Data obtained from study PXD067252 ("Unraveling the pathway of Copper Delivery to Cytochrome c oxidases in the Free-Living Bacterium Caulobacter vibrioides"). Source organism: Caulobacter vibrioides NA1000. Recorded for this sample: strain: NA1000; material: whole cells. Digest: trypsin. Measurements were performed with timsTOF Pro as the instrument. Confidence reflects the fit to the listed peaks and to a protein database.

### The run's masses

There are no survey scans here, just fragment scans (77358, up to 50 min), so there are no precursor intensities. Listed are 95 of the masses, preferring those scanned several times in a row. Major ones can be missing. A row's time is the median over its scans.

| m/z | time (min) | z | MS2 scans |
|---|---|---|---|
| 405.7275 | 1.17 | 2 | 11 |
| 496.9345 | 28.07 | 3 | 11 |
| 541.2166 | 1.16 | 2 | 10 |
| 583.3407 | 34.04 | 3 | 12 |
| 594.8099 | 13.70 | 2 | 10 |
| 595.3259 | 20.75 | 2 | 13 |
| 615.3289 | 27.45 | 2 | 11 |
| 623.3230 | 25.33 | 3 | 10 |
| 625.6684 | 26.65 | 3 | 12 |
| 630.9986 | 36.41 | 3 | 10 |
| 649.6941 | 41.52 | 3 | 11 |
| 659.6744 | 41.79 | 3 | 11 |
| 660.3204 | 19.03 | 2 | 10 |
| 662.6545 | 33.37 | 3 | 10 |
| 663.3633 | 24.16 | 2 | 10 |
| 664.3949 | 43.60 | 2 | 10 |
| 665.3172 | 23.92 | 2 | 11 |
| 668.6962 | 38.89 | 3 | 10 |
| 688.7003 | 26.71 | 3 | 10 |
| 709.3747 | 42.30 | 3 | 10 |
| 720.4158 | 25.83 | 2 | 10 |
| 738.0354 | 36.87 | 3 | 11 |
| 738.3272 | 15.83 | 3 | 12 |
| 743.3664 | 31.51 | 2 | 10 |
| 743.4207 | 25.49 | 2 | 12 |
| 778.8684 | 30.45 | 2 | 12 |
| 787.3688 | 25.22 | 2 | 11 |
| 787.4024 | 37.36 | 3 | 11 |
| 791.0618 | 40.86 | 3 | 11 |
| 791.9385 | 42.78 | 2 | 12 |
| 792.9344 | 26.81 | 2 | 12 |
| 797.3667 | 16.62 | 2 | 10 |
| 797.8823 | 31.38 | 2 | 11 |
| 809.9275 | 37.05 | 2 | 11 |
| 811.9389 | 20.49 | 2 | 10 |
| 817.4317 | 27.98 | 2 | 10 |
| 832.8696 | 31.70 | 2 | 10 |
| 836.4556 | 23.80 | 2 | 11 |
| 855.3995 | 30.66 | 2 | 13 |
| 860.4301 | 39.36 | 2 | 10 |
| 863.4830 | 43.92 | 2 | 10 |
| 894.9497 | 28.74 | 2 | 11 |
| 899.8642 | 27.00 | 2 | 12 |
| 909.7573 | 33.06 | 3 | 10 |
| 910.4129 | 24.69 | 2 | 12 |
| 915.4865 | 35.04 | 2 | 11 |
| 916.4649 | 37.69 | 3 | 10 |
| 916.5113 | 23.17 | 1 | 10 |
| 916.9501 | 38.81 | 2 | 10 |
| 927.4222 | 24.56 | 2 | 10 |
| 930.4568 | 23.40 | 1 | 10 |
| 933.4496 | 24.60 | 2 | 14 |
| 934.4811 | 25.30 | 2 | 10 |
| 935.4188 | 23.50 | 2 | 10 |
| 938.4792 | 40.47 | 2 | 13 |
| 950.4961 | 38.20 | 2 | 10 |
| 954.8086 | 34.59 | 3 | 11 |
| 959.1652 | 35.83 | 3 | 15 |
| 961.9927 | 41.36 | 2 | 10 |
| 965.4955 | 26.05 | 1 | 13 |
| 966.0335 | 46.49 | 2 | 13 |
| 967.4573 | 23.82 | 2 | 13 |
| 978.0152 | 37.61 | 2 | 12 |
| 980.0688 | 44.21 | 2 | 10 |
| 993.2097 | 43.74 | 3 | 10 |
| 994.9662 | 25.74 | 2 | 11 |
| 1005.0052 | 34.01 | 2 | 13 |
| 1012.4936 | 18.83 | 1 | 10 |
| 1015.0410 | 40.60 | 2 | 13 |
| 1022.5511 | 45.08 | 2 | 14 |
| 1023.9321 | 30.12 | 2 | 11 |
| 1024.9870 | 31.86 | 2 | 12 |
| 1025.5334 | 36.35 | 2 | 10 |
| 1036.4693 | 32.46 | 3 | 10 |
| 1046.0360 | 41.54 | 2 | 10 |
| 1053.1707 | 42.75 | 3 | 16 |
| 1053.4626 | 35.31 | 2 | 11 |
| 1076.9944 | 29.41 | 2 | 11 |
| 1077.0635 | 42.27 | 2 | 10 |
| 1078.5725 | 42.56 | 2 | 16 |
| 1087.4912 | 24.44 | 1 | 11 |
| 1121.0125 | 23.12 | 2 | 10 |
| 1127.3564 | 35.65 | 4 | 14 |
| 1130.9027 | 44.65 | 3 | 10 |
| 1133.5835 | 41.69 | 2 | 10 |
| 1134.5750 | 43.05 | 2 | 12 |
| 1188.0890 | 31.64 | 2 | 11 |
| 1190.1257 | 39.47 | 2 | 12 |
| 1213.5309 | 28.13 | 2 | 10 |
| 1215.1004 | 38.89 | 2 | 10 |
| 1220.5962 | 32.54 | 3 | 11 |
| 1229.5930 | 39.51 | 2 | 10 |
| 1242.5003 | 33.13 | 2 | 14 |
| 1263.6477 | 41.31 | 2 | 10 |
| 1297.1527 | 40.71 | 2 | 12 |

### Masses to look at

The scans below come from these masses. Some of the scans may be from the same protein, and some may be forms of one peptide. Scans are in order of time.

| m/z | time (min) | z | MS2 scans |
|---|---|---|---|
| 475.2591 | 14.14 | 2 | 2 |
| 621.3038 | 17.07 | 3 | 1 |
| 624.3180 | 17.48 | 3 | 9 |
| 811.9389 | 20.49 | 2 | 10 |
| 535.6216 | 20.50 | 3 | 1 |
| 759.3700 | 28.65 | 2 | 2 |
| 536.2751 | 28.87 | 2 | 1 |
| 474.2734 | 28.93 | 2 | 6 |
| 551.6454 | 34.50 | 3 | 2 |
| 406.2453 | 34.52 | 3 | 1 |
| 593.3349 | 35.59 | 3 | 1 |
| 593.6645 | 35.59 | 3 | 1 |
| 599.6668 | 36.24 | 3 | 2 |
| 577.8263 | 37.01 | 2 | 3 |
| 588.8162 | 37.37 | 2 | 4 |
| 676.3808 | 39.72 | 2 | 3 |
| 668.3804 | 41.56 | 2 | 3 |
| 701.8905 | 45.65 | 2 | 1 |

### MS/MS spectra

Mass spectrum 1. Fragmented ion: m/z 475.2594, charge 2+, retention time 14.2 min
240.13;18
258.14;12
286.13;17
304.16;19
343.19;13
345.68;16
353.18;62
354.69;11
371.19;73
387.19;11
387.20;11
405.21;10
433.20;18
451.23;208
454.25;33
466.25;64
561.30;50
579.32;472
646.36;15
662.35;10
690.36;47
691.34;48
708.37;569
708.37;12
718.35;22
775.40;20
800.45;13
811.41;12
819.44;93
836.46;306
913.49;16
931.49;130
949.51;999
Best hit: (+42.01)-AKEKFER
Confidence: firm
Source protein: Elongation factor Tu (tufA, Q99QM0)
Peak labels: y2 304.16, y3 451.23, y4 579.32, y5 708.37, y5(2+) 354.69, y6 836.46, b3 371.19, b5 646.36, b6 775.40, y5-18 690.36, y5-17 691.34, y5-18(2+) 345.68, y6-17 819.44, b3-18 353.18, a3 343.19, p-18(2+) 466.25, p 949.51, internal KE-18 240.13, internal KE 258.14, internal EKF-18 387.20, internal EKF 405.21

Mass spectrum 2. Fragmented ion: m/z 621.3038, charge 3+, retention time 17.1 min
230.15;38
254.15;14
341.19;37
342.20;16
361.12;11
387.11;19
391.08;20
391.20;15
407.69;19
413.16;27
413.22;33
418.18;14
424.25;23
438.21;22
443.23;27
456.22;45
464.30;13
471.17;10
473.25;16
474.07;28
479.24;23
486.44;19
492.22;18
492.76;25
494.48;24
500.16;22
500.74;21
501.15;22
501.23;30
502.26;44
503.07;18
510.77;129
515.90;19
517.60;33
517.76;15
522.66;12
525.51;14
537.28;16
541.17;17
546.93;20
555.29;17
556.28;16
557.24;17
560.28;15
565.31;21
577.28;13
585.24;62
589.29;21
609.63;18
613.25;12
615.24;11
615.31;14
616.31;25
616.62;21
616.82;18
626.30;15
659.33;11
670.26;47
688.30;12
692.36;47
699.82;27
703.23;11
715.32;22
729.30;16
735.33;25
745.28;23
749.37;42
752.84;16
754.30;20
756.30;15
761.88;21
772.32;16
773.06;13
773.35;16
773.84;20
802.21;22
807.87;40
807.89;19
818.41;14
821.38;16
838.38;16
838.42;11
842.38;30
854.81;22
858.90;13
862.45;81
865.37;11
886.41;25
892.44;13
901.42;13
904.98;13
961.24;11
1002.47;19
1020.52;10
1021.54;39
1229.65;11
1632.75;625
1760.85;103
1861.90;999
Best hit: TKPHC(+47.98)NIGTIGHVDHGK
Confidence: good
Source protein: Elongation factor Tu (tufA, Q99QM0)
Peak labels: y3 341.19, y4 456.22, y5 555.29, y6 692.36, y7 749.37, y8 862.45, y10 1020.52, y10(2+) 510.77, y13(2+) 699.82, y15 1632.75, y16 1760.85, b2 230.15, b6 729.30, b7 842.38, b9(2+) 500.74, y4-18 438.21, y5-18 537.28, y9-18(2+) 473.25, y10-17(2+) 502.26, y12-18 1229.65, y15-18(2+) 807.87, b9-17(2+) 492.22, b11-17(2+) 577.28, b14-17(2+) 752.84, b15-17(2+) 821.38, p-18(3+) 615.31, p 1861.90, internal PHC(+47.98)NIG 670.26

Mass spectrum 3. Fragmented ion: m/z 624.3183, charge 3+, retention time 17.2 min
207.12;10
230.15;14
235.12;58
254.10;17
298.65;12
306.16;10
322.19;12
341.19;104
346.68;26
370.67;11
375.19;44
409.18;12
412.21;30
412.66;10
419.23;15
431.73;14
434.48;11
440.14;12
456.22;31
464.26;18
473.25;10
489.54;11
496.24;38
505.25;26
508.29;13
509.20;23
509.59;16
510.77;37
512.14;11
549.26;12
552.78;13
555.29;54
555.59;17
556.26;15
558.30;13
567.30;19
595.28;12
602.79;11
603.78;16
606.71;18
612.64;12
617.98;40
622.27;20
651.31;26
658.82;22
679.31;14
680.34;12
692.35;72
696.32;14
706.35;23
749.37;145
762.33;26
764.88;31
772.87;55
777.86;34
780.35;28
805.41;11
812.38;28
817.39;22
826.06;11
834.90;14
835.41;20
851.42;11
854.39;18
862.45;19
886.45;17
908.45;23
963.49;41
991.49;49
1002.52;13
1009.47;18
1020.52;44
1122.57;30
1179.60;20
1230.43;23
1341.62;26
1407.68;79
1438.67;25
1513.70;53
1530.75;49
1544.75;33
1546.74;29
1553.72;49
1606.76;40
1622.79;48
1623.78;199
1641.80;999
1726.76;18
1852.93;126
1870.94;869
Compared with scan 2, this peptide measures about 9.04 Da heavier. Recurring here: that scan's y3, y4, y5, y6, y7, y8, y10 and y10(2+). Shifted by that mass, divided by the ion's charge: that scan's b7 to 851.42, b9(2+) to 505.25, y15 to 1641.80.
Best hit: TKPHC(+57.02)NIGTIGHVDHGK
Confidence: firm
Source protein: Elongation factor Tu (tufA, Q99QM0)
Peak labels: y3 341.19, y4 456.22, y5 555.29, y6 692.35, y6(2+) 346.68, y7 749.37, y7(2+) 375.19, y8 862.45, y8(2+) 431.73, y9 963.49, y10 1020.52, y10(2+) 510.77, y11(2+) 567.30, y13 1407.68, y14 1544.75, y14(2+) 772.87, y15 1641.80, b2 230.15, b4 464.26, b7 851.42, b8 908.45, b9 1009.47, b9(2+) 505.25, b10 1122.57, b11 1179.60, b12(2+) 658.82, b14 1530.75, y9-18(2+) 473.25, y10-18 1002.52, y11-18(2+) 558.30, y15-18 1623.78, y15-18(2+) 812.38, b9-18 991.49, b9-18(2+) 496.24, b10-18(2+) 552.78, b14-17 1513.70, b16-17(2+) 854.39, p 1870.94, internal PH 235.12, internal GHVD 409.18, internal PHC(+57.02)NI 622.27

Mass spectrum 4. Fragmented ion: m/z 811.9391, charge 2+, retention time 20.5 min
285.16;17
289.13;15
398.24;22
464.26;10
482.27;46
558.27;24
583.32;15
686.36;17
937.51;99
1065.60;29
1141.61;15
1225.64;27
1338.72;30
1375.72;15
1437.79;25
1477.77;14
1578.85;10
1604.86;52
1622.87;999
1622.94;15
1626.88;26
Best hit: GQVLC(+57.02)KPGSITPHTK
Confidence: firm
Source protein: Elongation factor Tu (tufA, Q99QM0)
Peak labels: y4 482.27, y5 583.32, y9 937.51, y10 1065.60, y11 1225.64, y12 1338.72, y13 1437.79, b3 285.16, b4 398.24, b5 558.27, b6 686.36, b11 1141.61, b13 1375.72, y4-18 464.26, p 1622.87

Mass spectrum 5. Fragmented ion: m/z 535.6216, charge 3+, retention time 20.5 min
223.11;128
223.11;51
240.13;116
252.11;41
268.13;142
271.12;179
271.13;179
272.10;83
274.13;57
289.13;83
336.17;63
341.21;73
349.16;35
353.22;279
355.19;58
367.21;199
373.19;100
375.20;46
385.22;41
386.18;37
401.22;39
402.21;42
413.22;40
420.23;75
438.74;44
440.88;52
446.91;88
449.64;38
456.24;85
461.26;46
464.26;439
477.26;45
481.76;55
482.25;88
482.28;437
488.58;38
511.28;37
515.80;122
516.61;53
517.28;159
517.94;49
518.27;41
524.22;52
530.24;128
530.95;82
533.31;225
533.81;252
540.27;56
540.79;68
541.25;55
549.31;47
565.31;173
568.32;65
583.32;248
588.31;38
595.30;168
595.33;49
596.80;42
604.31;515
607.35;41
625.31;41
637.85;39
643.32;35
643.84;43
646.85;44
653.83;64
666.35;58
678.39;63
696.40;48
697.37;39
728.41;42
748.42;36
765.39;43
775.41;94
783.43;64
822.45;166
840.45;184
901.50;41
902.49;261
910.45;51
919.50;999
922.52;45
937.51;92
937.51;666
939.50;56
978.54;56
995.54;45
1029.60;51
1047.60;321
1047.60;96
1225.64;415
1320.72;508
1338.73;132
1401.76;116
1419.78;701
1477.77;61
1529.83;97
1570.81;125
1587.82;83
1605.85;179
Best hit: no peptide assigned

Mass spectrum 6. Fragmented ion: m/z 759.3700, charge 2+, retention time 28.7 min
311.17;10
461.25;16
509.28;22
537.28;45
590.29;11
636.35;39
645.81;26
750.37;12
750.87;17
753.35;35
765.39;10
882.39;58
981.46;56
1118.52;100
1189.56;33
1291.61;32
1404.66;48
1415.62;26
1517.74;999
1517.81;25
Best hit: INTAHVEYETANR
Confidence: firm
Source protein: Elongation factor Tu (tufA, Q99QM0)
Peak labels: y4 461.25, y5 590.29, y6 753.35, y7 882.39, y8 981.46, y9 1118.52, y10 1189.56, y11(2+) 645.81, y12 1404.66, b5 537.28, b6 636.35, b7 765.39, b3-18 311.17, a5 509.28, p-18(2+) 750.37, p 1517.74, p-18(2+)+i 750.87

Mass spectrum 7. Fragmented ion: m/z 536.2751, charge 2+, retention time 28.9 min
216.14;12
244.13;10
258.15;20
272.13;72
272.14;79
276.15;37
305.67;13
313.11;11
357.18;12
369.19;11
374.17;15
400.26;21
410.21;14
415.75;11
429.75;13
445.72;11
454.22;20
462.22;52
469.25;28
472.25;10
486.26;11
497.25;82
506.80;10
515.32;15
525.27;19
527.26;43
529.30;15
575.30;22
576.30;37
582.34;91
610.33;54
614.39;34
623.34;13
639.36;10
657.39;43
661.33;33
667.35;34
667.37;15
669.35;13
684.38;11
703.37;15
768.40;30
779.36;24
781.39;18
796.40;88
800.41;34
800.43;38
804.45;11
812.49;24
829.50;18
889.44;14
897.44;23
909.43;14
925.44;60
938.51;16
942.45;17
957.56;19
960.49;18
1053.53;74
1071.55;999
Best hit: RDPQIGEEK
Confidence: firm
Source protein: Elongation factor Tu (tufA, Q99QM0)
Peak labels: y2 276.15, y4 462.22, y5 575.30, y6 703.37, y7 800.41, b2 272.14, b3 369.19, b4 497.25, b5 610.33, b5(2+) 305.67, b6 667.35, b7 796.40, b8 925.44, y2-18 258.15, y8-18 897.44, b7-17 779.36, b8-18(2+) 454.22, a5 582.34, a6 639.36, a7 768.40, p-18(2+) 527.26, p 1071.55, internal PQIGE 525.27

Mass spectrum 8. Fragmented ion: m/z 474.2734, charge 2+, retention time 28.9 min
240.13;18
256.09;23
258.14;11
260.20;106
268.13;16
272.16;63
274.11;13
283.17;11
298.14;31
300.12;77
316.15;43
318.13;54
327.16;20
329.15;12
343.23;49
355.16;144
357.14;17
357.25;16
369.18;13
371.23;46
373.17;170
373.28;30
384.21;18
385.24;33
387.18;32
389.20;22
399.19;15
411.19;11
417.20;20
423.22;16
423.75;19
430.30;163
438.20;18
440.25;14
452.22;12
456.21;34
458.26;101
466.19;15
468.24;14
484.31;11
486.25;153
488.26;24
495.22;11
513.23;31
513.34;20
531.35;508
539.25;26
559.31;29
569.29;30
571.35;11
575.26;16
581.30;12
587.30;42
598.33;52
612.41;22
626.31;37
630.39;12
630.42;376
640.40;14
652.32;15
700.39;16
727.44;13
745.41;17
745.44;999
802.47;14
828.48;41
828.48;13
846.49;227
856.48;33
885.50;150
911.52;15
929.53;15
Best hit: TTDVTGIIK
Confidence: firm
Source protein: Elongation factor Tu (tufA, Q99QM0)
Peak labels: y2 260.20, y3 373.28, y4 430.30, y5 531.35, y6 630.42, y7 745.44, y8 846.49, y8(2+) 423.75, b3 318.13, b4 417.20, b6 575.26, y5-18 513.34, y6-18 612.41, y7-18 727.44, y8-18 828.48, b3-18 300.12, b4-18 399.19, a4 389.20, internal VTG-18 240.13, internal VTG 258.14, internal TGI 272.16, internal TDV-18 298.14, internal TDV 316.15, internal VTGI 371.23, internal DVTG 373.17, internal TGII 385.24

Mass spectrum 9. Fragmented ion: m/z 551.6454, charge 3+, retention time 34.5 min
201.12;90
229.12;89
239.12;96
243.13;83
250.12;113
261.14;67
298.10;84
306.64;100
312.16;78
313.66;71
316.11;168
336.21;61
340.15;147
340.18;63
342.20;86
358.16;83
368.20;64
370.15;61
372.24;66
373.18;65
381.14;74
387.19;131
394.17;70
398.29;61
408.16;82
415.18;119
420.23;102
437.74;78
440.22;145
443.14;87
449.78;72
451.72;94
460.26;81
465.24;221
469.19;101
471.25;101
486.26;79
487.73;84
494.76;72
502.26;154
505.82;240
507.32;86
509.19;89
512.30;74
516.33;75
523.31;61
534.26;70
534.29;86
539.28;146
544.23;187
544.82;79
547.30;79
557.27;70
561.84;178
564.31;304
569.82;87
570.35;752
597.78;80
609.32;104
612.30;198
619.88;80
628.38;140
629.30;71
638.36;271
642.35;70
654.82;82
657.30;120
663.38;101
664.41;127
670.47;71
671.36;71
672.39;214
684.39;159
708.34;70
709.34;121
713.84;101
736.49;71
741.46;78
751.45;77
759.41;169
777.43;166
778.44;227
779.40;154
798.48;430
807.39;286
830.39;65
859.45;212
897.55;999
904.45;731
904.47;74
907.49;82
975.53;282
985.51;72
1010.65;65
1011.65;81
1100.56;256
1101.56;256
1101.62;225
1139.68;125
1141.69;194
Best hit: VGEEVEIVGIRPVQ(+0.98)K
Confidence: good
Source protein: Elongation factor Tu (tufA, Q99QM0)
Peak labels: y5 628.38, y6 741.46, y7 798.48, y8 897.55, y9(2+) 505.82, y10 1139.68, y10(2+) 570.35, y11(2+) 619.88, y14(2+) 777.43, b4 415.18, a4 387.19, internal GEE-18 298.10, internal GEE 316.11, internal VEI 342.20, internal EVEI 471.25

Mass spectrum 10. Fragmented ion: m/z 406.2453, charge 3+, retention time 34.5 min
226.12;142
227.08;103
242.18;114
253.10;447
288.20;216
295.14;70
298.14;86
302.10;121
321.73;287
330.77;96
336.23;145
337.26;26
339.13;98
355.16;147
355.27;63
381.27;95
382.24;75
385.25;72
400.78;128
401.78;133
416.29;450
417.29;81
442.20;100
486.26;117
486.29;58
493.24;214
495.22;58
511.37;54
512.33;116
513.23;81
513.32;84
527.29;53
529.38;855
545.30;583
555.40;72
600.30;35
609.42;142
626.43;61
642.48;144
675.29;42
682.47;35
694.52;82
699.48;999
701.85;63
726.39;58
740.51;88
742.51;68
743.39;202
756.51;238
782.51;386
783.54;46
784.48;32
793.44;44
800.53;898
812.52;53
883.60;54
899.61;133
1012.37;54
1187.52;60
Relative to scan 8, this peptide measures about 269.18 Da heavier. Moved by the same mass: that scan's y2 to 529.38 (y4 here), y3 to 642.48 (y5 here), y4 to 699.48 (y6 here), y5 to 800.53 (y7 here), y6 to 899.61 (y8 here).
Best hit: TTDVTGIIKLR
Confidence: firm
Source protein: Elongation factor Tu (tufA, Q99QM0)
Peak labels: y2 288.20, y3 416.29, y4 529.38, y5 642.48, y5(2+) 321.73, y6 699.48, y7 800.53, y7(2+) 400.78, y8 899.61, y4-18 511.37, y6-17 682.47, internal IK 242.18, internal IIK 355.27, internal TGII 385.25

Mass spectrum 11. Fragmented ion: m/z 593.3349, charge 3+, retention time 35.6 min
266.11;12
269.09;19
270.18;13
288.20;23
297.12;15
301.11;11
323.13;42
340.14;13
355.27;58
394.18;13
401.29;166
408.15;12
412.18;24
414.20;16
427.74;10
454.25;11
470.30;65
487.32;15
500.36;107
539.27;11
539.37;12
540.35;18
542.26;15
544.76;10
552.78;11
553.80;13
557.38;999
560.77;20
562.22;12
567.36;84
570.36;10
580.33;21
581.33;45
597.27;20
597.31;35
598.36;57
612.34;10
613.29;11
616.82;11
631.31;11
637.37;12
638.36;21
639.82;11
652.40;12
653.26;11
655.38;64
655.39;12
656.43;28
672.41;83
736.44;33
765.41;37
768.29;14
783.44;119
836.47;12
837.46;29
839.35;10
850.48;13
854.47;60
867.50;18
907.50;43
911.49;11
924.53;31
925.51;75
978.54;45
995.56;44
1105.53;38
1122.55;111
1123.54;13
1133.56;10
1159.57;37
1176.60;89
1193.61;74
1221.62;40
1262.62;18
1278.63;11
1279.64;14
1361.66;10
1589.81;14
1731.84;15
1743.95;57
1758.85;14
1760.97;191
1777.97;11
Best hit: KLLDQGQAGD(-18.01)NVGVLLR
Confidence: good
Source protein: Elongation factor Tu (tufA, Q99QM0)
Peak labels: y2 288.20, y3 401.29, y4 500.36, y5 557.38, y8 867.50, y9 924.53, y10 995.56, b3 355.27, b4 470.30, b5 598.36, b6 655.38, b7 783.44, b8 854.47, b8(2+) 427.74, b9 911.49, b11 1122.55, b12 1221.62, b13 1278.63, b13(2+) 639.82, y5-17 540.35, y8-17 850.48, y9-17 907.50, y9-17(2+) 454.25, y10-17 978.54, y11-17(2+) 553.80, b5-17 581.33, b6-18 637.37, b6-17 638.36, b8-18 836.47, b11-17 1105.53, b11-18(2+) 552.78, b13-17(2+) 631.31, a5 570.36, internal GD(-18.01)N 269.09, internal GVL 270.18, internal DQG 301.11, internal LDQG 414.20, b13+i 1279.64

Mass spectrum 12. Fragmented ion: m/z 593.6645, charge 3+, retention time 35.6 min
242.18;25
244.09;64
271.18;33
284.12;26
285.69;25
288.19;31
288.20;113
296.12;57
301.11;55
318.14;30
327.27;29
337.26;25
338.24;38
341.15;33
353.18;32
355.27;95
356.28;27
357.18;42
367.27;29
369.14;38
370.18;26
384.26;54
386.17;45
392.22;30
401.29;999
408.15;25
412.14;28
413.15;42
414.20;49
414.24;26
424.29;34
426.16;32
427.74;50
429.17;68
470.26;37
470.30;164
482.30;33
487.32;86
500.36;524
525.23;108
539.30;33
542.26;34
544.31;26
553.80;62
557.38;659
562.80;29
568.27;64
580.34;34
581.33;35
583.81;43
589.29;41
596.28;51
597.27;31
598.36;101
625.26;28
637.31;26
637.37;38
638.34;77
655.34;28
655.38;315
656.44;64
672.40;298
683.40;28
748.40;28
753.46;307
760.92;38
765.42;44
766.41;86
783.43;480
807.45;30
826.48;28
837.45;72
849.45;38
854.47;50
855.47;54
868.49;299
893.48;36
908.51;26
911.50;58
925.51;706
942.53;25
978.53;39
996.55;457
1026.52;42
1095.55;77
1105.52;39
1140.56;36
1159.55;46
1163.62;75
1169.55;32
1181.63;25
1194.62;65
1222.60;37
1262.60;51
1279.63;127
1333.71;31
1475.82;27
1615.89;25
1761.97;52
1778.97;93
Compared with scan 11, this peptide measures about 0.99 Da heavier. Recurring here: scan 11's b7, b8, b8(2+), b9, y2, y3, y4 and y5. Shifted by that mass: that scan's b12 to 1222.60, b13 to 1279.63, y8 to 868.49, y9 to 925.51, y10 to 996.55.
Best hit: KLLDQGQAGDN(-17.03)VGVLLR
Confidence: fair
Source protein: Elongation factor Tu (tufA, Q99QM0), if the peptide is right
Peak labels: y2 288.20, y3 401.29, y4 500.36, y5 557.38, y6 656.44, y7 753.46, y8 868.49, y9 925.51, y10 996.55, y11(2+) 562.80, y12 1181.63, y13(2+) 655.34, b2 242.18, b3 355.27, b4 470.30, b5 598.36, b6 655.38, b7 783.43, b7(2+) 392.22, b8 854.47, b8(2+) 427.74, b9 911.50, b10 1026.52, b12 1222.60, b13 1279.63, y2-17 271.18, y3-17 384.26, y10-18 978.53, y11-18(2+) 553.80, y12-18 1163.62, b3-18 337.26, b3-17 338.24, b5-18 580.34, b5-17 581.33, b6-18 637.37, b6-17 638.34, b7-18 765.42, b7-17 766.41, b8-17 837.45, b9-18 893.48, b11-18 1105.52, b13-17 1262.60, a3 327.27, a8 826.48, p 1778.97, internal DQ 244.09, internal DQG 301.11, internal N(-17.03)VGV 353.18, internal LDQ 357.18, internal GDN(-17.03)V 369.14, internal LDQG 414.20, internal DQGQ 429.17, internal LLDQ 470.26, b8+i 855.47

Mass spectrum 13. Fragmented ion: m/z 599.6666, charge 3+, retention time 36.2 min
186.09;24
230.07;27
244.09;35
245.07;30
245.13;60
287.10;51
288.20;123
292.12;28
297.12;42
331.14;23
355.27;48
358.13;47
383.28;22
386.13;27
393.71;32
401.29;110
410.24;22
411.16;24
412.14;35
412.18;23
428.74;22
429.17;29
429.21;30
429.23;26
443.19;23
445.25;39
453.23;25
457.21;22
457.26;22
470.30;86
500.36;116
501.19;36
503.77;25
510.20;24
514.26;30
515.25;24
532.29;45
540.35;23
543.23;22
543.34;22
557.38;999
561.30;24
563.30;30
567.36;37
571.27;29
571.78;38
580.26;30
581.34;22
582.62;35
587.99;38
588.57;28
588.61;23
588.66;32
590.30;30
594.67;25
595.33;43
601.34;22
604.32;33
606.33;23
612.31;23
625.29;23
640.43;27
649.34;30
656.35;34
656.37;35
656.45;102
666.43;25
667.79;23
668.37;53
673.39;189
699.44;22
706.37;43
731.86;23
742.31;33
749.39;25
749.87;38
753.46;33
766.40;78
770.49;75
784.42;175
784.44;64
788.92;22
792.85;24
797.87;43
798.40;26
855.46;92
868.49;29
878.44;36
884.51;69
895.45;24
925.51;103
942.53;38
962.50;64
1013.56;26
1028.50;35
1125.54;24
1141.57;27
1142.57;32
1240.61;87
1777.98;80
Against scan 11, the neutral mass is about 19.00 Da heavier. Recurring here: that scan's b3, b4, y2, y3, y4 and y5. Moved by the same mass: that scan's b11 to 1141.57, b12 to 1240.61.
Best hit: KLLDQ(+0.98)GQAGDNVGVLLR
Confidence: fair
Other contenders: KLLDQGQ(+0.98)AGDNVGVLLR (speculative)
Source protein: Elongation factor Tu (tufA, Q99QM0)
Peak labels, assuming the first: y2 288.20, y3 401.29, y4 500.36, y5 557.38, y6 656.45, y7 770.49, y9 942.53, y10 1013.56, b3 355.27, b4 470.30, b6 656.37, b7 784.42, b8 855.46, b10(2+) 514.26, b11 1141.57, b11(2+) 571.27, b12 1240.61, y5-17 540.35, y7-17 753.46, y8-17 868.49, y9-17 925.51, b7-18 766.40, b9-17 895.45, b12-17(2+) 612.31, internal GQ 186.09, internal AGD 244.09, b11(2+)+i 571.78, b11+i 1142.57

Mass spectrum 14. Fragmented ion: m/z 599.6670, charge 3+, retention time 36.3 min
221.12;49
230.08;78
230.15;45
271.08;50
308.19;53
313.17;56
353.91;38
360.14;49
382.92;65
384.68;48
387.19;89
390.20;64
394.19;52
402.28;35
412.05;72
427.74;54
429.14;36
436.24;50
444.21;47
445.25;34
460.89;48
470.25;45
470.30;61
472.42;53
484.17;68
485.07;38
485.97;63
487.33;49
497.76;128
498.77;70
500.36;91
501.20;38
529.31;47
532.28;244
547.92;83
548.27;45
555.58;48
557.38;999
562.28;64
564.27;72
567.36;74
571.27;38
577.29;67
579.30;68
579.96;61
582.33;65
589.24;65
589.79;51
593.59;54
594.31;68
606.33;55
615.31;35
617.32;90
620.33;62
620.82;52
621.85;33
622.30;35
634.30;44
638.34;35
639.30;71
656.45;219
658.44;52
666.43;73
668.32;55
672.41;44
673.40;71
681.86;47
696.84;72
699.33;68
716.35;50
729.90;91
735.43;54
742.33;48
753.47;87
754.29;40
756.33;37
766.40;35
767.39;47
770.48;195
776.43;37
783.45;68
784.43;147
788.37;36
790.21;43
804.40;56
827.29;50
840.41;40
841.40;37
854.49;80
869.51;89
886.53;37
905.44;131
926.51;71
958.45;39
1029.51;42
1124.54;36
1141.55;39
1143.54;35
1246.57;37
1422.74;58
Best hit: KLLDQGQ(+0.98)AGDNVGVLLR
Confidence: tentative
Other contenders: KLLDQ(+0.98)GQAGDNVGVLLR (speculative)
Source protein: Elongation factor Tu (tufA, Q99QM0)
Peak labels, assuming the first: y4 500.36, y5 557.38, y6 656.45, y7 770.48, b4 470.30, b7 784.43, b11 1141.55, b11(2+) 571.27, b12(2+) 620.82, y7-17 753.47, y10-17(2+) 498.77, b6-17 638.34, b7-18 766.40, b7-17 767.39, b11-17 1124.54, b11-18(2+) 562.28

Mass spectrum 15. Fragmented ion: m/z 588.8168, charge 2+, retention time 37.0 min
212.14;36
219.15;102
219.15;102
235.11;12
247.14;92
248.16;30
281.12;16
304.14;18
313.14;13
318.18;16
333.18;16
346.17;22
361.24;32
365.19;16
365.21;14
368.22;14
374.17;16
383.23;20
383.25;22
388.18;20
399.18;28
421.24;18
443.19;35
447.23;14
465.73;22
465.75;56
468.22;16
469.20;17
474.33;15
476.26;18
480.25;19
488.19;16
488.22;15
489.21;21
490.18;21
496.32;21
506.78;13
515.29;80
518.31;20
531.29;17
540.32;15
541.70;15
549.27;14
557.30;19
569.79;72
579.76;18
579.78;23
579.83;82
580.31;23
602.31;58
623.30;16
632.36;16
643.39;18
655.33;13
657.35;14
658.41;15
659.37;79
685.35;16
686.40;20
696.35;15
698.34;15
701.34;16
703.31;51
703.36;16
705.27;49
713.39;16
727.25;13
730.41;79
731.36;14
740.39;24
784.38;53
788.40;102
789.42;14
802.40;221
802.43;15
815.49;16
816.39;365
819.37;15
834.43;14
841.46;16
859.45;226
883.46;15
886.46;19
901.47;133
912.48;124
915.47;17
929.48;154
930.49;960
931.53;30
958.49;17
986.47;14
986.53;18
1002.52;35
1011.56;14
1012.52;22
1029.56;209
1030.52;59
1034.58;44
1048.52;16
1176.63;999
Best hit: unidentified

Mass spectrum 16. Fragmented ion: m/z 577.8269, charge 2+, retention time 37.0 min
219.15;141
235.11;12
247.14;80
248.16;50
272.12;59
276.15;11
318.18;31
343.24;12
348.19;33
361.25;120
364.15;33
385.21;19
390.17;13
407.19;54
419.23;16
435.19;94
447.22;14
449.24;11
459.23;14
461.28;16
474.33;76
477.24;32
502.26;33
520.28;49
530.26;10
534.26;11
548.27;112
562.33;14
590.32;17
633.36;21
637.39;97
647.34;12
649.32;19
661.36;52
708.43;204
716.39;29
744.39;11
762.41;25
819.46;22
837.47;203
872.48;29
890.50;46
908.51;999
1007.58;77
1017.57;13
Best hit: FVAEAYILTK
Confidence: firm
Source protein: Elongation factor Tu (tufA, Q99QM0)
Peak labels: y2 248.16, y3 361.25, y4 474.33, y5 637.39, y6 708.43, y7 837.47, y8 908.51, y9 1007.58, b2 247.14, b3 318.18, b4 447.22, y3-18 343.24, y7-18 819.46, y8-18 890.50, a2 219.15, a4 419.23, internal AY 235.11, internal AEA 272.12, internal AYI 348.19, internal EAY 364.15, internal AEAY 435.19, internal AYIL 461.28, internal EAYI 477.24

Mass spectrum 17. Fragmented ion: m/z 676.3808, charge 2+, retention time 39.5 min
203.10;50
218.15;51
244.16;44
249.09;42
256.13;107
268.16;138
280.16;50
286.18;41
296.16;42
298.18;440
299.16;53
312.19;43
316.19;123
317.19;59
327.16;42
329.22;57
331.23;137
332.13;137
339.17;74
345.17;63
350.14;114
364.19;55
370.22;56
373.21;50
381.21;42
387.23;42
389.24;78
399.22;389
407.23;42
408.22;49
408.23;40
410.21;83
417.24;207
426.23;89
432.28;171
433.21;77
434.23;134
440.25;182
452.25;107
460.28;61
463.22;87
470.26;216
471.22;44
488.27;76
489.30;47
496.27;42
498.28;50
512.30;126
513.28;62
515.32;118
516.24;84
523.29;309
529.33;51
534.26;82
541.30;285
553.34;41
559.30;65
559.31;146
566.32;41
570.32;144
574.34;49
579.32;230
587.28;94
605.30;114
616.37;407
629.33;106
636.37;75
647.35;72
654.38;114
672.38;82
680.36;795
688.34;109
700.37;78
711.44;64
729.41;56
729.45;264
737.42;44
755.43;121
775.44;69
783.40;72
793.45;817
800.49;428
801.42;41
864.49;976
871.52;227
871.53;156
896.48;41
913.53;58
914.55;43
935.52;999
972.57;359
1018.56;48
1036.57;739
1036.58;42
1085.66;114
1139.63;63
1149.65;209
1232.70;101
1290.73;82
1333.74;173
Best hit: TTLTAAITM(+15.99)TLAK
Confidence: firm
Source protein: Elongation factor Tu (tufA, Q99QM0)
Peak labels: y2 218.15, y3 331.23, y4 432.28, y5 579.32, y6 680.36, y7 793.45, y8 864.49, y9 935.52, y10 1036.57, y11 1149.65, b2 203.10, b3 316.19, b4 417.24, b5 488.27, b6 559.31, b7 672.38, y5-64 515.32, y6-64 616.37, y7-64 729.45, y7-18 775.44, y8-64 800.49, y9-64 871.52, y10-64 972.57, y10-18 1018.56, y11-64 1085.66, y11-18(2+) 566.32, y12-18 1232.70, b3-18 298.18, b4-18 399.22, b5-18 470.26, b6-18 541.30, b7-18 654.38, b8-18 755.43, a4 389.24, a5 460.28, internal LTA-18 268.16, internal LTA 286.18, internal TM(+15.99)T-18 332.13, internal TM(+15.99)T 350.14, internal AITM(+15.99) 433.21, internal ITM(+15.99)T 463.22

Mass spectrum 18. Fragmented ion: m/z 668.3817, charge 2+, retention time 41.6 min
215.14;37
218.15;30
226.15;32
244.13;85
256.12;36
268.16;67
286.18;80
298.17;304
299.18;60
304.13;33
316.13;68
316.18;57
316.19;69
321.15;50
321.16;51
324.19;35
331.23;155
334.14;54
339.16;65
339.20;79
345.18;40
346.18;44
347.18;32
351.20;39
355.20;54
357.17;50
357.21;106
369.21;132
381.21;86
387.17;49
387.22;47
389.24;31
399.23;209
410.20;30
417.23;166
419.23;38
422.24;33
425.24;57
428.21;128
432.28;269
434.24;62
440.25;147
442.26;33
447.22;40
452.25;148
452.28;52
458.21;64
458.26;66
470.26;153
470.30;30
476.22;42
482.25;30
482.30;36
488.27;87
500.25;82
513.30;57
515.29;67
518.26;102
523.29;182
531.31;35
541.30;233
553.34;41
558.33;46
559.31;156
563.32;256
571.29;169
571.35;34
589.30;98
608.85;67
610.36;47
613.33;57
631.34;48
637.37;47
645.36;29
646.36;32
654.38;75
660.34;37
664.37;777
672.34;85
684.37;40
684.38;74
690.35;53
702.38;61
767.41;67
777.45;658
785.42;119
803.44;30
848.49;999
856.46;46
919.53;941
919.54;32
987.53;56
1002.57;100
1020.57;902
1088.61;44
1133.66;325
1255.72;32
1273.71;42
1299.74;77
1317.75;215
Against scan 17, the neutral mass is about 16.00 Da lighter. Recurring here: scan 17's b3, b4, b5, b6, y2, y3 and y4. Shifted by that mass: scan 17's y5 to 563.32, y6 to 664.37, y7 to 777.45, y8 to 848.49, y9 to 919.53.
Best hit: TTLTAAITMTLAK
Confidence: firm
Source protein: Elongation factor Tu (tufA, Q99QM0)
Peak labels: y2 218.15, y3 331.23, y4 432.28, y5 563.32, y6 664.37, y7 777.45, y8 848.49, y9 919.53, y10 1020.57, y11 1133.66, b3 316.19, b4 417.23, b5 488.27, b6 559.31, y6-18 646.36, y10-18 1002.57, y11-18(2+) 558.33, y12-18(2+) 608.85, b3-18 298.17, b4-18 399.23, b5-18 470.26, b6-18 541.30, b7-18 654.38, a4 389.24, a6 531.31, internal TL 215.14, internal TAA 244.13, internal LTA-18 268.16, internal LTA 286.18, internal TMT-18 316.13, internal TMT 334.14, internal ITM 346.18, internal LTAA 357.21, internal TLTA 387.22, internal ITMT 447.22

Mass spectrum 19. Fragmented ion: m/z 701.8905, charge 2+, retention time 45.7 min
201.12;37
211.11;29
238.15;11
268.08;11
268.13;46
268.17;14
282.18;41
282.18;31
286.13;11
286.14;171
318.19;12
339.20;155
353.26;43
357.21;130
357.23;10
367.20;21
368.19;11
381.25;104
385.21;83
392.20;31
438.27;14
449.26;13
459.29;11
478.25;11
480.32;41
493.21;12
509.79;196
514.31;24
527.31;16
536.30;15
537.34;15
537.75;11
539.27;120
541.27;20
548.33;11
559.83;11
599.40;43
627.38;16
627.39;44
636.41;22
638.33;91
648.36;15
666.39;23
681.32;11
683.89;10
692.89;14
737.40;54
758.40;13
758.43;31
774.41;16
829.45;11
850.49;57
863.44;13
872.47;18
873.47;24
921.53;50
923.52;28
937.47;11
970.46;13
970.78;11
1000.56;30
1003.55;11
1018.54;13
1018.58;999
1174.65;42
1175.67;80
Best hit: Q(+0.98)VGVPALVVFMNK
Confidence: firm
Source protein: Elongation factor Tu (tufA, Q99QM0)
Peak labels: y3 392.20, y4 539.27, y5 638.33, y6 737.40, y7 850.49, y8 921.53, y9 1018.58, y9(2+) 509.79, y11 1174.65, b3 286.14, b4 385.21, b7 666.39, b2-18 211.11, b3-18 268.13, b4-18 367.20, b7-18 648.36, a2 201.12, a4 357.21, p-18(2+) 692.89, internal VPA 268.17, internal PAL 282.18, internal VPAL 381.25, internal PALVV 480.32, internal PALVVF 627.39

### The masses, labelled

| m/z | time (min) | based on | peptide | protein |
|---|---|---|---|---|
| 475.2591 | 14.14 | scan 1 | (+42.01)-AKEKFER | tufA |
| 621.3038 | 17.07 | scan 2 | TKPHC(+47.98)NIGTIGHVDHGK | tufA |
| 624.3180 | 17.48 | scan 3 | TKPHC(+57.02)NIGTIGHVDHGK | tufA |
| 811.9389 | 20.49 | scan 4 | GQVLC(+57.02)KPGSITPHTK | tufA |
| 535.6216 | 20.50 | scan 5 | no label | - |
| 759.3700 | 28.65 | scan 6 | INTAHVEYETANR | tufA |
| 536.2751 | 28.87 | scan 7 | RDPQIGEEK | tufA |
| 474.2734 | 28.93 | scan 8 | TTDVTGIIK | tufA |
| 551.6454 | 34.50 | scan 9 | VGEEVEIVGIRPVQ(+0.98)K | tufA |
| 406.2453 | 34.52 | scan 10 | TTDVTGIIKLR | tufA |
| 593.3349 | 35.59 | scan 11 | KLLDQGQAGD(-18.01)NVGVLLR | tufA |
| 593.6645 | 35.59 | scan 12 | KLLDQGQAGDN(-17.03)VGVLLR (uncertain) | tufA, if the peptide is right |
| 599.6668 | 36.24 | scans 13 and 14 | KLLDQ(+0.98)GQAGDNVGVLLR (site uncertain) | tufA |
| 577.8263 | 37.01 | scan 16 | FVAEAYILTK | tufA |
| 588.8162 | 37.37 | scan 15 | no label | - |
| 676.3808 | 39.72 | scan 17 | TTLTAAITM(+15.99)TLAK | tufA |
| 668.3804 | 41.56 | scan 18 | TTLTAAITMTLAK | tufA |
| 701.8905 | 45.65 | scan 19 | Q(+0.98)VGVPALVVFMNK | tufA |

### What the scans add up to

- Scans 1, 2, 3, 4, 6, 7, 8, 9, 10, 11, 13, 14, 16, 17, 18 and 19: 12 peptides of Elongation factor Tu (tufA, Q99QM0). These scans cover residues 2-38, 63-75, 125-137, 182-190, 241-255, 266-282, 292-316 and 337-347 of its 396 residues. Scan 12 may belong here too.